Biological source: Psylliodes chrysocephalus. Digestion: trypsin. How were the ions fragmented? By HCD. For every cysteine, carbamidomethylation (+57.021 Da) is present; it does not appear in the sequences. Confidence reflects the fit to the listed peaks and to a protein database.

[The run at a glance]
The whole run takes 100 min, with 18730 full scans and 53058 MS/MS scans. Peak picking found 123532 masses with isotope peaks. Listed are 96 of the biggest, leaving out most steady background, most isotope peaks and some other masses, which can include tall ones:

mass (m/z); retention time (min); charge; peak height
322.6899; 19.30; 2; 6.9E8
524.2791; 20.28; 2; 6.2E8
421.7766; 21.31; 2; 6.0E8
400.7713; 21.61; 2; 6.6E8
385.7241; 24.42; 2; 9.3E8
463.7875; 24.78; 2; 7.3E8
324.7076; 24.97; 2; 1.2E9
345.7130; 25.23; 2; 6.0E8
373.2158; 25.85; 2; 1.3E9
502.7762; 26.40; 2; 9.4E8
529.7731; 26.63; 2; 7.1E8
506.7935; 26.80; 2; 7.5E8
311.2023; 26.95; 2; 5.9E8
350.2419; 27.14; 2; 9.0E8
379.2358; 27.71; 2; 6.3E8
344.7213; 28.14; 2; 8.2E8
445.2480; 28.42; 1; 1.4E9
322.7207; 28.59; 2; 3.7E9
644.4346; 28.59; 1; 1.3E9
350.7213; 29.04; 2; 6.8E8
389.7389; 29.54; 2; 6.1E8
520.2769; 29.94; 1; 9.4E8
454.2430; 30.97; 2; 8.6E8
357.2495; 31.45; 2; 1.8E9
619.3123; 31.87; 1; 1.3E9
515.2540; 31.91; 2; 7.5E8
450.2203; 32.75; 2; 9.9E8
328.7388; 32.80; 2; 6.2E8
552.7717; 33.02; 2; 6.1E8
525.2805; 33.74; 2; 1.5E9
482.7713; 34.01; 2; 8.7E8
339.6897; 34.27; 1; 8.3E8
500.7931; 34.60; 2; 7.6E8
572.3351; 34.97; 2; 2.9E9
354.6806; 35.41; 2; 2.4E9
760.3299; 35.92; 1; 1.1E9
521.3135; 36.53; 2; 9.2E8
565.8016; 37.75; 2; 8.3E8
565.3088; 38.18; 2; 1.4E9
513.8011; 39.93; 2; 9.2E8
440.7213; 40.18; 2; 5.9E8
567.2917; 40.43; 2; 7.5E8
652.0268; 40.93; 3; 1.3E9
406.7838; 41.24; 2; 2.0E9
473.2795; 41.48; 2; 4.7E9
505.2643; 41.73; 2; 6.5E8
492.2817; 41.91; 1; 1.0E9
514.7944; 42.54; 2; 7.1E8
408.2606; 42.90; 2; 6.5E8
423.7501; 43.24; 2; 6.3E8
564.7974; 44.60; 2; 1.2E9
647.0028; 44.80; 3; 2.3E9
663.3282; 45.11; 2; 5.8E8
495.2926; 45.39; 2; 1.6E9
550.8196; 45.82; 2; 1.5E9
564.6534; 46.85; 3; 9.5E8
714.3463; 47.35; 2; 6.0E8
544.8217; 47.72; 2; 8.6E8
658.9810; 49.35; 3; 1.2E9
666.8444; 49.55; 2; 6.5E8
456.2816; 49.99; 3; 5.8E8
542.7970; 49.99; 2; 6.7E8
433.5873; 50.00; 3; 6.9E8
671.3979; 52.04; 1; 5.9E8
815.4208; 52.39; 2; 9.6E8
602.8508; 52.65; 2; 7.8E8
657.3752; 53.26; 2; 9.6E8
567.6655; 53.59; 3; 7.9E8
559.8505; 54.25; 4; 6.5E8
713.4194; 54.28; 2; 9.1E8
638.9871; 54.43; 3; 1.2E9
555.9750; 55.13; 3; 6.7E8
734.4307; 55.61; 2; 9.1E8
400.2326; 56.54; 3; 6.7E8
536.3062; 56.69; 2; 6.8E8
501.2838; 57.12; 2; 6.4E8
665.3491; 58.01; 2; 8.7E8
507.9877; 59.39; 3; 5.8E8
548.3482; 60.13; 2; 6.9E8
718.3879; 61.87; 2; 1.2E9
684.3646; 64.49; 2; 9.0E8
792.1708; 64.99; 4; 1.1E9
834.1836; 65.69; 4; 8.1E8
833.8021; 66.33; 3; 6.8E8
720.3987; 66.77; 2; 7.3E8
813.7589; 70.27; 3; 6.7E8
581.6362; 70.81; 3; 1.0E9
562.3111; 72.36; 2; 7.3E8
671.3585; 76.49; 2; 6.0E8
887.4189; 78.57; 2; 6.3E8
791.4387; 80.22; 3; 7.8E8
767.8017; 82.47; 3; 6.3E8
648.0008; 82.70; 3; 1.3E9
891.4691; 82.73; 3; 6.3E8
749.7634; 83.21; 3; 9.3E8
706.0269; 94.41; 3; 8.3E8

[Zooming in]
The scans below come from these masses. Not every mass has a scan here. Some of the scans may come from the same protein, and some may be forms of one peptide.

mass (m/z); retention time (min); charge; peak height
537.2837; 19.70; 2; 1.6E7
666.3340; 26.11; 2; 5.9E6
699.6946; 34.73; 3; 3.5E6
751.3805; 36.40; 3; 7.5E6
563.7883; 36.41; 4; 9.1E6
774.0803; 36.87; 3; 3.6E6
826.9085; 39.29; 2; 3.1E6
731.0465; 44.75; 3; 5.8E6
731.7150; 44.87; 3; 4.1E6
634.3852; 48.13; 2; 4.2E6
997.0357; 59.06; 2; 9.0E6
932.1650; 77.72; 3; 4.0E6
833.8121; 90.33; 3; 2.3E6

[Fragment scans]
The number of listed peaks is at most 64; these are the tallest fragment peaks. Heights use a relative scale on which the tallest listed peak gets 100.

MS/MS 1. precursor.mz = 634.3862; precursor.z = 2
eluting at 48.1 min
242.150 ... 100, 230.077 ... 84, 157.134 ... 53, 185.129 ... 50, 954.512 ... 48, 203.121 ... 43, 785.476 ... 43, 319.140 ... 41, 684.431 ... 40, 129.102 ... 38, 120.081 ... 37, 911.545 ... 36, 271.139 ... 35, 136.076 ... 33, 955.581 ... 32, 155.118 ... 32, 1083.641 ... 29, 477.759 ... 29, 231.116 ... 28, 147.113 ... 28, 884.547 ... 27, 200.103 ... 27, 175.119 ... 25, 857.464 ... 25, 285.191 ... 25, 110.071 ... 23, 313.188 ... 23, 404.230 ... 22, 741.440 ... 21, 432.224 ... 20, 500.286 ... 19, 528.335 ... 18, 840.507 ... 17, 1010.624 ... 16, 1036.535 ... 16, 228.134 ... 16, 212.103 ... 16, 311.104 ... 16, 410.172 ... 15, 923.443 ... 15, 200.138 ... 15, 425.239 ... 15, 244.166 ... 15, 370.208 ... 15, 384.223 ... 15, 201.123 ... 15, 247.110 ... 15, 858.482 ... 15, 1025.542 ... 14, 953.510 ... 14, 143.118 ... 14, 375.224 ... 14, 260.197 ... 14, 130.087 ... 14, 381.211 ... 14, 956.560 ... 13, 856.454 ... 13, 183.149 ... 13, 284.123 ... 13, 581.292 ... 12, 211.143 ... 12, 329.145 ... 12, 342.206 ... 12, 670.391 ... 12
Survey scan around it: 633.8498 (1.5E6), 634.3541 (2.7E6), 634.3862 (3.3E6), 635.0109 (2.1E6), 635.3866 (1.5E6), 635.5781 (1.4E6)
Ion assignments: y1 +K = 147.113 | y2 +L = 260.197 | y3 +D = 375.224 | y6 +PIV = 684.431 | y7 +T = 785.476 | y8 +V = 884.547 | y9 +A = 955.581 | y11 +GA = 1083.641 | b2 +IA = 185.129 | b3 +G = 242.150 | b4 +A = 313.188 | b5 +A = 384.223 | y1-H2O = 129.102 | y1-NH3 = 130.087 | a2 = 157.134 | a4 = 285.191 | internal AGA = 200.103 | internal AGAA = 271.139 | internal PIVD = 425.239
Interpretation: IAGAAVTPIVDLK
Confidence: 99%
Also possible: none
Protein: Cytosolic fatty-acid binding proteins domain-containing protein (PSYICH_LOCUS830, A0A9P0CDS8)
Looks chimeric with: VMIDNIAEFSK (2+, m/z 633.82): b2 = 231.116 | y3 = 381.211 | y5 = 581.292 | y8 = 923.443 | y9 = 1036.535

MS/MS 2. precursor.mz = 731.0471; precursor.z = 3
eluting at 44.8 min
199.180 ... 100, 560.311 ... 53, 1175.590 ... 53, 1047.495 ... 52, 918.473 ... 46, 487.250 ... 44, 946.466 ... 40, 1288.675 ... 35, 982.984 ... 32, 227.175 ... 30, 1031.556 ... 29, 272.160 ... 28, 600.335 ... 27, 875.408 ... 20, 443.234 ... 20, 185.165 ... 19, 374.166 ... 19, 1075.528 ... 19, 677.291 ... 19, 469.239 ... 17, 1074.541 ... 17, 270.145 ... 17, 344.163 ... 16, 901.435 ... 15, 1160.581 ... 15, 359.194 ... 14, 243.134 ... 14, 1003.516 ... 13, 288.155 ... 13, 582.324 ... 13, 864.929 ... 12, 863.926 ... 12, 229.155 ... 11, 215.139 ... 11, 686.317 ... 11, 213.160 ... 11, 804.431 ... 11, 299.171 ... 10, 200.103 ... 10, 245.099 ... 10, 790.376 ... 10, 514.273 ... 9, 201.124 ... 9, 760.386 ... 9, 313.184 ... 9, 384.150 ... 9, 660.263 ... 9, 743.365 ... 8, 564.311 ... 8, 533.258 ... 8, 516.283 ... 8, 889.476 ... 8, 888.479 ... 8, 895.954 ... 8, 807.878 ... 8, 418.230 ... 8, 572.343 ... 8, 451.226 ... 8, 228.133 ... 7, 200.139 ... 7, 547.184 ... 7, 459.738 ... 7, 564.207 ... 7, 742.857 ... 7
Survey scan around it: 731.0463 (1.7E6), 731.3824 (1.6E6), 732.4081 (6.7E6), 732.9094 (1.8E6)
Ion assignments: y4 = 418.230 | y5 +D = 533.258 | y7 +NL = 760.386 | y8 +D = 875.408 | y10 +TA = 1047.495 | y11 +I = 1160.581 | b8 = 804.431 | b9 +N = 918.473 | b9 2+ = 459.738 | b10 +I = 1031.556 | b10 2+ = 516.283 | y2-H2O = 200.139 | y2-NH3 = 201.124 | y3-NH3 = 272.160 | y7-NH3 = 743.365 | b9-NH3 2+ = 451.226 | b11-NH3 2+ = 564.311 | internal ISS-H2O = 270.145 | internal ISS = 288.155
Interpretation: KIISSSGMNIITADNLDEAAK
Confidence: 90%
Also possible: none
Protein: Succinate--CoA ligase [GDP-forming] subunit beta, mitochondrial (PSYICH_LOCUS4622, A0A9P0CNI8)

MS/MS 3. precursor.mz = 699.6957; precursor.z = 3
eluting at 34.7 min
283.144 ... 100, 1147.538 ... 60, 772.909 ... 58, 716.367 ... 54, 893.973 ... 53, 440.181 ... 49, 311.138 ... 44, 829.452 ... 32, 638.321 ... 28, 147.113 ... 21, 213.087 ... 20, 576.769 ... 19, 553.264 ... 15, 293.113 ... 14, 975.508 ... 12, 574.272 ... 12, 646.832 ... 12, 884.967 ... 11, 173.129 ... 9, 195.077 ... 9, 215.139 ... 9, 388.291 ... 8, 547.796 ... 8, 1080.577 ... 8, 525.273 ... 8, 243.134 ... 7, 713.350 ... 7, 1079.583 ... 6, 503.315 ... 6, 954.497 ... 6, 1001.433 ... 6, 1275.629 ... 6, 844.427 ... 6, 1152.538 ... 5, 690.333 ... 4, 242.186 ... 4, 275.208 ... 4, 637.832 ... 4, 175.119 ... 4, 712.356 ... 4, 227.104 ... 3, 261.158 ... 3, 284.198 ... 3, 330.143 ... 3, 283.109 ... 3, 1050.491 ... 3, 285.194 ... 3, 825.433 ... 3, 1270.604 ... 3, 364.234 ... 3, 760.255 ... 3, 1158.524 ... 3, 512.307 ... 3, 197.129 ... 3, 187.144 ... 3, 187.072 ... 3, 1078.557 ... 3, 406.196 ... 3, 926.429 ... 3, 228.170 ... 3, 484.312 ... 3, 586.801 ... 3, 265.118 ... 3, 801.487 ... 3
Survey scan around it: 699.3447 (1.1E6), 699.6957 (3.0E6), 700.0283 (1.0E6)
Ion assignments: y1 +K = 147.113 | y2 +K = 275.208 | y3 +L = 388.291 | y4 +D = 503.315 | y9 = 1050.491 | y10 +P = 1147.538 | y10 2+ = 574.272 | y11 +K = 1275.629 | y11 2+ = 638.321 | y13 2+ +GV = 716.367 | y14 2+ +L = 772.909 | y15 2+ +I = 829.452 | y16 2+ +E = 893.973 | y17 2+ +Y = 975.508 | b2 +FY = 311.138 | b3 +E = 440.181 | b4 +I = 553.264 | y16-H2O 2+ = 884.967 | a2 = 283.144 | a4 = 525.273 | internal EI-CO = 215.139 | internal VK = 228.170 | internal LK = 242.186 | internal EI = 243.134 | internal YE-CO = 265.118 | internal ILG = 284.198 | internal GVK = 285.194 | internal YE = 293.113 | internal YEI = 406.196
Interpretation: FYEILGVKPGCSQDDLKK
Confidence: 99%
Also possible: none
Protein: DnaJ homolog subfamily A member 1 (PSYICH_LOCUS5665, A0A9P0CVB0)

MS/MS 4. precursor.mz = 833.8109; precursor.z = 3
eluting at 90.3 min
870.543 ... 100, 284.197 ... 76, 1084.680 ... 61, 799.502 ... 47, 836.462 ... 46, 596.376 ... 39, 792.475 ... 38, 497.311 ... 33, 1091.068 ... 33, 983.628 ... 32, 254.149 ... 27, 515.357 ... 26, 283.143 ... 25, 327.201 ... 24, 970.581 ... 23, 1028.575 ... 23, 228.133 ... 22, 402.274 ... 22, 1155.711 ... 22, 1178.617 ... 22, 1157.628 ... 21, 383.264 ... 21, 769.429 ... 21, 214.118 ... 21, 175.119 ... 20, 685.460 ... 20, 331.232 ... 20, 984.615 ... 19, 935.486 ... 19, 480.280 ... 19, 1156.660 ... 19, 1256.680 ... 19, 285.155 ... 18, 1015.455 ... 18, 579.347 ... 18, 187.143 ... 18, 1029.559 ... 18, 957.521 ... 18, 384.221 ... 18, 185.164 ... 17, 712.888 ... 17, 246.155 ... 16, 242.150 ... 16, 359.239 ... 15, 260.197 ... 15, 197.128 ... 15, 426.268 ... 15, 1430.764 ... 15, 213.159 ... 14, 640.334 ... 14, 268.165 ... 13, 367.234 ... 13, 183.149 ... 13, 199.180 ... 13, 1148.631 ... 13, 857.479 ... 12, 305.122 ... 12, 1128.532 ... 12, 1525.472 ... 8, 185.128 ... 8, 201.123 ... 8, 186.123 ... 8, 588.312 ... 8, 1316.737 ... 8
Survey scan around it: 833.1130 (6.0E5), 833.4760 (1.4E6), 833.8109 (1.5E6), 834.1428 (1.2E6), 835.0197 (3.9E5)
Ion assignments: y2 +LK = 260.197 | y3 +A = 331.232 | y4 +A = 402.274 | y5 +I = 515.357 | y7 +GI = 685.460 | y8 +N = 799.502 | y9 +A = 870.543 | y10 +I = 983.628 | y11 +T = 1084.680 | y12 +A = 1155.711 | b3 +AVL = 284.197 | b4 +V = 383.264 | b5 +N = 497.311 | b6 +V = 596.376 | b9 +FGG = 857.479 | b10 +I = 970.581 | b5-NH3 = 480.280 | b6-NH3 = 579.347 | internal IA = 185.128 | internal VL-CO = 185.164 | internal VN-CO = 186.123 | internal VL = 213.159 | internal VN = 214.118 | internal GGI = 228.133 | internal NGI = 285.155 | internal LVN = 327.201 | internal GIVN = 384.221 | internal VLVN = 426.268
Interpretation: AVLVNVFGGIVNCATIANGIIAALK selected as M+1
Confidence: 85%
Also possible: AVLVNVFGGIVN(deam)CATIANGIIAALK 15%
The extra dalton could be deamidation or an isotope peak.
Protein: Succinate--CoA ligase [GDP-forming] subunit beta, mitochondrial (PSYICH_LOCUS4622, A0A9P0CNI8)

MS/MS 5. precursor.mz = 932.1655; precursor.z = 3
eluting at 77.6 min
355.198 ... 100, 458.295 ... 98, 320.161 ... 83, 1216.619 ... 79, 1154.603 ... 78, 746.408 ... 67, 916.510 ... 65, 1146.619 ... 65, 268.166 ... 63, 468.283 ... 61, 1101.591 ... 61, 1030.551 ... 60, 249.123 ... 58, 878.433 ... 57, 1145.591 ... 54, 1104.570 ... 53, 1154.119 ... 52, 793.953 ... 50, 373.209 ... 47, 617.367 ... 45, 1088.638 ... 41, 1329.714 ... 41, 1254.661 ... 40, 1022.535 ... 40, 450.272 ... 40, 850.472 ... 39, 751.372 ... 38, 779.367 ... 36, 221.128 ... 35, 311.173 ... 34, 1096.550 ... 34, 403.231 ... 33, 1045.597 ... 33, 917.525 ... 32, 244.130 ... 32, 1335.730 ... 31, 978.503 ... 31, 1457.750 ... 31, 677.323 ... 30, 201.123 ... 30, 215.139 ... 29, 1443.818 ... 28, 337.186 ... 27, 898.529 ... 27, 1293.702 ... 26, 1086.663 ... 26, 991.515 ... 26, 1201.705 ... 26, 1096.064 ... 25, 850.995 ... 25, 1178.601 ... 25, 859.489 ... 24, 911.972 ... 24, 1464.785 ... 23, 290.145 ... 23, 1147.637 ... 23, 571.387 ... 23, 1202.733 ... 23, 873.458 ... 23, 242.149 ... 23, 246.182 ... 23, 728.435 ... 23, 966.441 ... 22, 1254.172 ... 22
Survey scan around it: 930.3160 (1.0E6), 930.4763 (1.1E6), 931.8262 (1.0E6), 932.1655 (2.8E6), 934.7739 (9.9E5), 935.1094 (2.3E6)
Ion assignments: y2 +DR = 290.145 | y3 +I = 403.231 | y5 +TI = 617.367 | y6 +E = 746.408 | y7 +L = 859.489 | y8 +G = 916.510 | y9 +N = 1030.551 | y10 +A = 1101.591 | y11 +D = 1216.619 | y12 +I = 1329.714 | y13 +Q = 1457.750 | y16 2+ +HEV = 911.972 | y20 2+ = 1104.570 | y23 2+ +SIV = 1254.172 | b4 = 373.209 | b13 = 1335.730 | y20-NH3 2+ = 1096.064 | y21-NH3 2+ = 1145.591 | b3-H2O = 268.166 | b4-H2O = 355.198 | b5-H2O = 468.283 | b17-NH3 2+ = 873.458 | internal IS = 201.123 | internal TI = 215.139 | internal QI = 242.149
Interpretation: ATISIVGNTLHEVQIDANGLETIIDR selected as M+2
Confidence: 99%
Also possible: none
Protein: Cytosolic fatty-acid binding proteins domain-containing protein (PSYICH_LOCUS830, A0A9P0CDS8)

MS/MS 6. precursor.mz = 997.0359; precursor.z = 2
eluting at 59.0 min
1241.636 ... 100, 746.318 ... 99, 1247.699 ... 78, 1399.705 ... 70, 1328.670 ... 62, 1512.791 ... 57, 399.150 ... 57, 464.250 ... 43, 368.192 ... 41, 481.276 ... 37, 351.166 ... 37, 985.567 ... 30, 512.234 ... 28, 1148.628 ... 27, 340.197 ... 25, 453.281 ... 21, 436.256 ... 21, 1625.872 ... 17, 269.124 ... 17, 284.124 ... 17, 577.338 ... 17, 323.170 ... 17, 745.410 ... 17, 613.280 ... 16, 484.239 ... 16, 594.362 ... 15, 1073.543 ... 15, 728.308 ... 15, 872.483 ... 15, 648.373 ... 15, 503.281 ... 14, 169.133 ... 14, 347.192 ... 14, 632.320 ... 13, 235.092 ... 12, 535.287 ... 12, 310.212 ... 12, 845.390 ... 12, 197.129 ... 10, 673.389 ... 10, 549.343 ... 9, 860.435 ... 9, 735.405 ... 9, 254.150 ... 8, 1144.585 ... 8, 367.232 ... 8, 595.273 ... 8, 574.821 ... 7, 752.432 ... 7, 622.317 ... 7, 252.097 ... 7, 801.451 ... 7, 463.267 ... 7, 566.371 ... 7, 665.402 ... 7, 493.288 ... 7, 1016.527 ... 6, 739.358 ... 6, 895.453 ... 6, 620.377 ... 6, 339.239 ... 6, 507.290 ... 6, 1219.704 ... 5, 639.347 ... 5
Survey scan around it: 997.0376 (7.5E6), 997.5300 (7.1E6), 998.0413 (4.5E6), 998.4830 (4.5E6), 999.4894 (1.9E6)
Ion assignments: y3 +AEK = 347.192 | y5 +GV = 503.281 | y6 +E = 632.320 | y7 +I = 745.410 | y8 +D = 860.435 | y10 +GV = 1016.527 | y11 +G = 1073.543 | y12 +A = 1144.585 | y13 +P = 1241.636 | y14 +S = 1328.670 | y15 +A = 1399.705 | y16 +I = 1512.791 | y17 +I = 1625.872 | b3 +NGP = 269.124 | b4 +V = 368.192 | b5 +I = 481.276 | b6 +I = 594.362 | b7 +A = 665.402 | b8 +S = 752.432 | b3-NH3 = 252.097 | b4-NH3 = 351.166 | b5-H2O = 463.267 | b5-NH3 = 464.250 | b6-NH3 = 577.338 | b7-NH3 = 648.373 | b8-NH3 = 735.405 | a4 = 340.197 | a5 = 453.281 | internal PV-CO = 169.133 | internal PV = 197.129 | internal GPV = 254.150 | internal PVI = 310.212 | internal GPVI = 367.232
Interpretation: NGPVIIASPAGGVDIEGVAEK
Confidence: 99%
Also possible: none
Protein: Succinate--CoA ligase [GDP-forming] subunit beta, mitochondrial (PSYICH_LOCUS4622, A0A9P0CNI8)

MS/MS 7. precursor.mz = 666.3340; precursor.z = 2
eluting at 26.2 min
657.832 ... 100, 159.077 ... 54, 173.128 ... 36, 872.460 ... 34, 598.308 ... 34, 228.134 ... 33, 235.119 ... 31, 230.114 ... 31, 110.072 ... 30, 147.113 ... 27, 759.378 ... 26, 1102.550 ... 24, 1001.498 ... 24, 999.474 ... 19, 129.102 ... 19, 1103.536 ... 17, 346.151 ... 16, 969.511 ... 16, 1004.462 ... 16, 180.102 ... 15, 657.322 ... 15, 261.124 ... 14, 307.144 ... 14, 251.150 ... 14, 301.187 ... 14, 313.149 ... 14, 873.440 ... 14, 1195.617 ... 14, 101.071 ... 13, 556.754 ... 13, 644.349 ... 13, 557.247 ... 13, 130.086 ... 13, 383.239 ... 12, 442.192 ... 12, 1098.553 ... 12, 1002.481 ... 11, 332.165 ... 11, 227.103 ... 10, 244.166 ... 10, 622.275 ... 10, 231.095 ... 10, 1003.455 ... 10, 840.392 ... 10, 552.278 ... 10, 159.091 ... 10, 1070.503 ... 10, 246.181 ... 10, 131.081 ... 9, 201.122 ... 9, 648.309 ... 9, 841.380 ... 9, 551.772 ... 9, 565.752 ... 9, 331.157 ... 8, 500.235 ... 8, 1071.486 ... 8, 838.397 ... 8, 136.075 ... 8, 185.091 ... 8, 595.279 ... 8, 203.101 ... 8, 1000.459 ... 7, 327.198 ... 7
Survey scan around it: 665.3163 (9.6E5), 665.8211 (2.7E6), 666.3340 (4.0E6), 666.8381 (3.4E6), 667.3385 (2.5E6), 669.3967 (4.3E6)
Ion assignments: y1 +K = 147.113 | y2 +V = 246.181 | y3 +H = 383.239 | y5 +NF = 644.349 | y6 +D = 759.378 | y7 +L = 872.460 | y8 +E = 1001.498 | y9 +T = 1102.550 | b2 +TG = 159.077 | b3 +A = 230.114 | b4 +T = 331.157 | y1-H2O = 129.102 | y1-NH3 = 130.086 | b4-H2O = 313.149 | b5-H2O = 442.192 | a2 = 131.081 | precursor-H2O 2+ = 657.322 | internal TE-CO = 203.101 | internal TE = 231.095 | immonium H = 110.072
Interpretation: TGATELDNFHVK
Confidence: 99%
Also possible: none
Protein: Succinate--CoA ligase [GDP-forming] subunit beta, mitochondrial (PSYICH_LOCUS4622, A0A9P0CNI8)

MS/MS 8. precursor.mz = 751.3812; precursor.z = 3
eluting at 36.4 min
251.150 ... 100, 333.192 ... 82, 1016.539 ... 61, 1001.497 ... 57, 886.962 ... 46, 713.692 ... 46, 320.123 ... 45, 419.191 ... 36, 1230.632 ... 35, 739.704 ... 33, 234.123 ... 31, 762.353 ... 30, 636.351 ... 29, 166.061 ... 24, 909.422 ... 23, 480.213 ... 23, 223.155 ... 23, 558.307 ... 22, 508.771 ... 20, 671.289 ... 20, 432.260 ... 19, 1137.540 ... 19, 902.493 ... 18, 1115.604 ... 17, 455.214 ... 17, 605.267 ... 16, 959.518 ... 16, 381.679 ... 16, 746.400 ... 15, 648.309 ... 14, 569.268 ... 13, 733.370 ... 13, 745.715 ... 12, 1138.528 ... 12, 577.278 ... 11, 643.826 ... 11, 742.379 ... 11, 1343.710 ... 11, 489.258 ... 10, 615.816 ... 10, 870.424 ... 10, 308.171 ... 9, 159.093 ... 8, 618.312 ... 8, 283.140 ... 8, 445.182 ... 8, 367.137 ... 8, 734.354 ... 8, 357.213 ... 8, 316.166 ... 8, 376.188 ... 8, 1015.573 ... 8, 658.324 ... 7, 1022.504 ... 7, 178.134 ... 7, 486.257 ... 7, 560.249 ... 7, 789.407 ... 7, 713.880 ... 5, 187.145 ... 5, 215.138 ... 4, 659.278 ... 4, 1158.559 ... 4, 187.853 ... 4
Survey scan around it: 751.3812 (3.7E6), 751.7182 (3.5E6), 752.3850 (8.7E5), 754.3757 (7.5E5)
Ion assignments: y5 = 618.312 | y6 +K = 746.400 | y8 +GV = 902.493 | y9 +G = 959.518 | y10 +G = 1016.539 | y10 2+ = 508.771 | y11 +V = 1115.604 | y11 2+ = 558.307 | y12 +D = 1230.632 | y12 2+ = 615.816 | y13 +L = 1343.710 | y17 2+ = 886.962 | y20 2+ +GGD = 1001.497 | b2 +LH = 251.150 | b3 +G = 308.171 | b5 +GD = 480.213 | b6 +P = 577.278 | b7 +A = 648.309 | b8 +N = 762.353 | b8 2+ = 381.679 | b9 +F = 909.422 | b9 2+ = 455.214 | b10 +L = 1022.504 | b11 +D = 1137.540 | b11 2+ = 569.268 | y3-NH3 = 357.213 | a2 = 223.155 | a8 = 734.354 | precursor-NH3 3+ = 745.715 | internal PAN = 283.140 | internal HGGD = 367.137 | internal FLD = 376.188 | internal PANFLD = 658.324
Interpretation: LHGGDPANFLDVGGGVKEDQVK
Confidence: 99%
Also possible: none
Protein: Succinate--CoA ligase [GDP-forming] subunit beta, mitochondrial (PSYICH_LOCUS4622, A0A9P0CNI8)

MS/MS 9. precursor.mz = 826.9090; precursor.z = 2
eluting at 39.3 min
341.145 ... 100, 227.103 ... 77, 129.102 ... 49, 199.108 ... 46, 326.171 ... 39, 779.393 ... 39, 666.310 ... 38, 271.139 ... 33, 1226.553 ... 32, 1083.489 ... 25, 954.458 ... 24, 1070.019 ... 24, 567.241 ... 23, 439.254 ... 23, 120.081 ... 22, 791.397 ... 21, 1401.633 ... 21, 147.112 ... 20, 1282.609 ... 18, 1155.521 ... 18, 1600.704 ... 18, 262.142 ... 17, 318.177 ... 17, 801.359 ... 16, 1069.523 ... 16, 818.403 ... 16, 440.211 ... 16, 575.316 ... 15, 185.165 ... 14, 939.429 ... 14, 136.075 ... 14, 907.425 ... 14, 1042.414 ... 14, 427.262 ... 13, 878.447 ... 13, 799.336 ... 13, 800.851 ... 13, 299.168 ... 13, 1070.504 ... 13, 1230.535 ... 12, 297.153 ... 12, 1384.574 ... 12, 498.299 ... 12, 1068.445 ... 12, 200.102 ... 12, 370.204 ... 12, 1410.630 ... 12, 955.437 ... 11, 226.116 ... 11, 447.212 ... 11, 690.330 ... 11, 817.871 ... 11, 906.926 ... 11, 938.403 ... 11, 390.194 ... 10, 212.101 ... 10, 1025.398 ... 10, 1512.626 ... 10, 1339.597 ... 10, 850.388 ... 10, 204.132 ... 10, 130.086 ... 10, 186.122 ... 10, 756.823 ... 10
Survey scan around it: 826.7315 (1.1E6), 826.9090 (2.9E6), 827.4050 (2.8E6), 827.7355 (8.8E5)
Ion assignments: y1 +K = 147.112 | y2 +D = 262.142 | y6 = 799.336 | y8 +QD = 1042.414 | y9 +I = 1155.521 | y10 +A = 1226.553 | b4 = 427.262 | b5 +A = 498.299 | y1-H2O = 129.102 | y1-NH3 = 130.086 | y8-NH3 = 1025.398 | b2-NH3 = 226.116 | b3-NH3 = 297.153 | precursor-NH3 2+ = 818.403 | immonium F = 120.081
Interpretation: KNAIAIQDFCMVDK
Confidence: 90%
Also possible: none
Protein: Succinate--CoA ligase [GDP-forming] subunit beta, mitochondrial (PSYICH_LOCUS4622, A0A9P0CNI8)

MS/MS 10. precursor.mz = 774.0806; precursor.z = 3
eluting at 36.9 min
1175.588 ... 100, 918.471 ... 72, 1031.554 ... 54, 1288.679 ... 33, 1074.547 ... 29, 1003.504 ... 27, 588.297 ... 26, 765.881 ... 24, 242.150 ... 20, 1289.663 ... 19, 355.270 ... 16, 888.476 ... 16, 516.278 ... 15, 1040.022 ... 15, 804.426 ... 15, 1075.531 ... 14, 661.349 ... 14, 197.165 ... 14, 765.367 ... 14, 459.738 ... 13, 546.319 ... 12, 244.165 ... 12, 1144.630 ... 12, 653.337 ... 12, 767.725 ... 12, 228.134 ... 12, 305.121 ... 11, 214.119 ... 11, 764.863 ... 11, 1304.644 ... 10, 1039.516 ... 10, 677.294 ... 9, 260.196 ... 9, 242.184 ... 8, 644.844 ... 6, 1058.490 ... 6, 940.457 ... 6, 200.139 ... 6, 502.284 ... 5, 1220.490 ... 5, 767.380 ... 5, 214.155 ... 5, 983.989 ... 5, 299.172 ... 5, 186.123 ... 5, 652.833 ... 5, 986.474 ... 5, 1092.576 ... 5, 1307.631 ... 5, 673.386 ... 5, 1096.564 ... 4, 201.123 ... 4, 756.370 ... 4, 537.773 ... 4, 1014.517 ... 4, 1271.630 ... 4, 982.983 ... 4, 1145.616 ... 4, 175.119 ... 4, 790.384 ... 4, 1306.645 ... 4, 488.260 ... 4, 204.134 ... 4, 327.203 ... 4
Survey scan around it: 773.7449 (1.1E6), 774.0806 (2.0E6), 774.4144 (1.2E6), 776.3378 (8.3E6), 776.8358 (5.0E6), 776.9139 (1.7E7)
Ion assignments: y5 = 546.319 | y6 +D = 661.349 | y8 +NL = 888.476 | y9 +D = 1003.504 | y10 +A = 1074.547 | y10 2+ = 537.773 | y11 +T = 1175.588 | y11 2+ = 588.297 | y12 +I = 1288.679 | y12 2+ = 644.844 | y19 2+ = 982.983 | y20 2+ +I = 1039.516 | b2 +KI = 242.184 | b3 +I = 355.270 | b7 = 673.386 | b8 +M = 804.426 | b9 +N = 918.471 | b9 2+ = 459.738 | b10 +I = 1031.554 | b10 2+ = 516.278 | b11 +I = 1144.630 | y9-NH3 = 986.474 | b10-NH3 = 1014.517 | internal AK = 200.139 | internal IS = 201.123 | internal NI = 228.134 | y20 2+ M+1 = 1040.022
Interpretation: KIISSSGMNIITADNLDEAAKK selected as M+1
Confidence: 99%
Also possible: none
Protein: Succinate--CoA ligase [GDP-forming] subunit beta, mitochondrial (PSYICH_LOCUS4622, A0A9P0CNI8)

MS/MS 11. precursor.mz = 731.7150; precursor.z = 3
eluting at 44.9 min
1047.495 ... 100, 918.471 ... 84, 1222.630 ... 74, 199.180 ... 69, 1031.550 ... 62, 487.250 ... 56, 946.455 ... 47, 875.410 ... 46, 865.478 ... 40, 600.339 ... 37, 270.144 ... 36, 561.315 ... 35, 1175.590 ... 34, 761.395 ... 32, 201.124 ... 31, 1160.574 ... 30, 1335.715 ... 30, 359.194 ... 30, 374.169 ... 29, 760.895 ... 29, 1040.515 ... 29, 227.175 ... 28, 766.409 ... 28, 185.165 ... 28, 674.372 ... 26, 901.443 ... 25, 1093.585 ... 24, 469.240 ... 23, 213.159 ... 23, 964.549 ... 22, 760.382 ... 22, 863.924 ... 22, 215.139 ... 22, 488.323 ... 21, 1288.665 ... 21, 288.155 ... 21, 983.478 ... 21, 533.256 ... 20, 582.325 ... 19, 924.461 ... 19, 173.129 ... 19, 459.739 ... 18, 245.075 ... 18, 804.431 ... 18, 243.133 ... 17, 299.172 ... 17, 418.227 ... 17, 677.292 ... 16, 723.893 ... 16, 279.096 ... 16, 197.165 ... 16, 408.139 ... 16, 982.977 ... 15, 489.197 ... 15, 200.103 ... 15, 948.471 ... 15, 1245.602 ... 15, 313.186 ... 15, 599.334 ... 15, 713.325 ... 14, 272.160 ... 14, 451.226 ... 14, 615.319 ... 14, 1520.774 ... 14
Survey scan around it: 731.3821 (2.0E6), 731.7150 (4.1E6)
Ion assignments: y4 = 418.227 | y5 +D = 533.256 | y7 +NL = 760.382 | y8 +D = 875.410 | y9 +A = 946.455 | y10 +T = 1047.495 | y11 +I = 1160.574 | b8 = 804.431 | b9 +N = 918.471 | b9 2+ = 459.739 | b10 +I = 1031.550 | y2-NH3 = 201.124 | y3-NH3 = 272.160 | b6-NH3 = 599.334 | b9-NH3 = 901.443 | b9-NH3 2+ = 451.226 | internal ISS-H2O = 270.144 | internal ISS = 288.155 | b6-NH3 M+1 = 600.339
Interpretation: KIISSSGMNIITADNLDEAAK selected as M+2
Confidence: 90%
Also possible: none
Protein: Succinate--CoA ligase [GDP-forming] subunit beta, mitochondrial (PSYICH_LOCUS4622, A0A9P0CNI8)

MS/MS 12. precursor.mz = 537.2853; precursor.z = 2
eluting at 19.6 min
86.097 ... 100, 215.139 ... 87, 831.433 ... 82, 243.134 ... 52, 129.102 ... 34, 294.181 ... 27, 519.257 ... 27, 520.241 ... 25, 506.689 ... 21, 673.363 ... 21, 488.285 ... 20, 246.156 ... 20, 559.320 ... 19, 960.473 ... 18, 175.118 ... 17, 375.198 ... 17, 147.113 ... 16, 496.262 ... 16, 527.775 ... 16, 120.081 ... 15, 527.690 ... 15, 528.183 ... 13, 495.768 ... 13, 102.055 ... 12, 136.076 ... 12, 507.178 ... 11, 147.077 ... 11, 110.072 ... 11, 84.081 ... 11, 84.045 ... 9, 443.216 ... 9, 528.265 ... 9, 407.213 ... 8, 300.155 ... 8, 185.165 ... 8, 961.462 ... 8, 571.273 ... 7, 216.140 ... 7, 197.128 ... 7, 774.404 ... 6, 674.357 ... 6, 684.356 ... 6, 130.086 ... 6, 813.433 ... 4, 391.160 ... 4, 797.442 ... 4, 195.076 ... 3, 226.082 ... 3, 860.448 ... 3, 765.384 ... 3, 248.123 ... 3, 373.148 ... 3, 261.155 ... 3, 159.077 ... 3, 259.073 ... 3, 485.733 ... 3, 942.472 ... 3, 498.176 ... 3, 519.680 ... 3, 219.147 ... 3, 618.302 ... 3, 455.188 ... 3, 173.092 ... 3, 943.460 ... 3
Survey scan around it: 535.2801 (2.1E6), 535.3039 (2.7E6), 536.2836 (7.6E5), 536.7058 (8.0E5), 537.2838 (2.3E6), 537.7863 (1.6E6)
Ion assignments: y1 +R = 175.118 | y2 +A = 246.156 | y3 +E = 375.198 | y4 +I = 488.285 | y5 +A = 559.320 | y6 +N = 673.363 | y7 +T = 774.404 | y8 +G = 831.433 | y9 +E = 960.473 | b2 +LE = 243.134 | b3 +G = 300.155 | y8-H2O 2+ = 407.213 | y9-H2O = 942.472 | a2 = 215.139 | internal GT = 159.077 | immonium E-H2O = 84.045 | immonium L/I = 86.097 | immonium E = 102.055 | a2 M+1 = 216.140
Interpretation: LEGTNAIEAR
Confidence: 99%
Also possible: none
Protein: Succinate--CoA ligase [GDP-forming] subunit beta, mitochondrial (PSYICH_LOCUS4622, A0A9P0CNI8)

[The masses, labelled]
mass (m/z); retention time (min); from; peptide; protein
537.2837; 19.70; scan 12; LEGTNAIEAR; Succinate--CoA ligase [GDP-forming] subunit beta, mitochondrial (A0A9P0CNI8)
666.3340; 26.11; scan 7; TGATELDNFHVK; Succinate--CoA ligase [GDP-forming] subunit beta, mitochondrial (A0A9P0CNI8)
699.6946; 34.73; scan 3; FYEILGVKPGCSQDDLKK; DnaJ homolog subfamily A member 1 (A0A9P0CVB0)
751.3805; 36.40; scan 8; LHGGDPANFLDVGGGVKEDQVK; Succinate--CoA ligase [GDP-forming] subunit beta, mitochondrial (A0A9P0CNI8)
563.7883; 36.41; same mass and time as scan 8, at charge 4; LHGGDPANFLDVGGGVKEDQVK; Succinate--CoA ligase [GDP-forming] subunit beta, mitochondrial (A0A9P0CNI8)
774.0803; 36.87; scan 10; KIISSSGMNIITADNLDEAAKK selected as M+1; Succinate--CoA ligase [GDP-forming] subunit beta, mitochondrial (A0A9P0CNI8)
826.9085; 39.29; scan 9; KNAIAIQDFCMVDK; Succinate--CoA ligase [GDP-forming] subunit beta, mitochondrial (A0A9P0CNI8)
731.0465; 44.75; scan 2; KIISSSGMNIITADNLDEAAK; Succinate--CoA ligase [GDP-forming] subunit beta, mitochondrial (A0A9P0CNI8)
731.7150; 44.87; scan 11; KIISSSGMNIITADNLDEAAK selected as M+2; Succinate--CoA ligase [GDP-forming] subunit beta, mitochondrial (A0A9P0CNI8)
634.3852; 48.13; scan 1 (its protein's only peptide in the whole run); IAGAAVTPIVDLK; Cytosolic fatty-acid binding proteins domain-containing protein (A0A9P0CDS8) (rests on one peptide)
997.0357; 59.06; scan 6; NGPVIIASPAGGVDIEGVAEK; Succinate--CoA ligase [GDP-forming] subunit beta, mitochondrial (A0A9P0CNI8)
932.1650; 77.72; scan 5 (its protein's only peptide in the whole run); ATISIVGNTLHEVQIDANGLETIIDR selected as M+2; Cytosolic fatty-acid binding proteins domain-containing protein (A0A9P0CDS8) (rests on one peptide)
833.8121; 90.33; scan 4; AVLVNVFGGIVNCATIANGIIAALK selected as M+1; Succinate--CoA ligase [GDP-forming] subunit beta, mitochondrial (A0A9P0CNI8)

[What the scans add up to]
- Scans 1 and 5: 2 peptides of Cytosolic fatty-acid binding proteins domain-containing protein (PSYICH_LOCUS830, A0A9P0CDS8). These scans cover residues 33-45 and 84-109 of its 136 residues.
- Scans 2, 4, 6, 7, 8, 9, 10, 11 and 12: 8 peptides of Succinate--CoA ligase [GDP-forming] subunit beta, mitochondrial (PSYICH_LOCUS4622, A0A9P0CNI8). These scans cover residues 40-65, 150-170, 309-330, 344-368 and 380-411 of its 416 residues.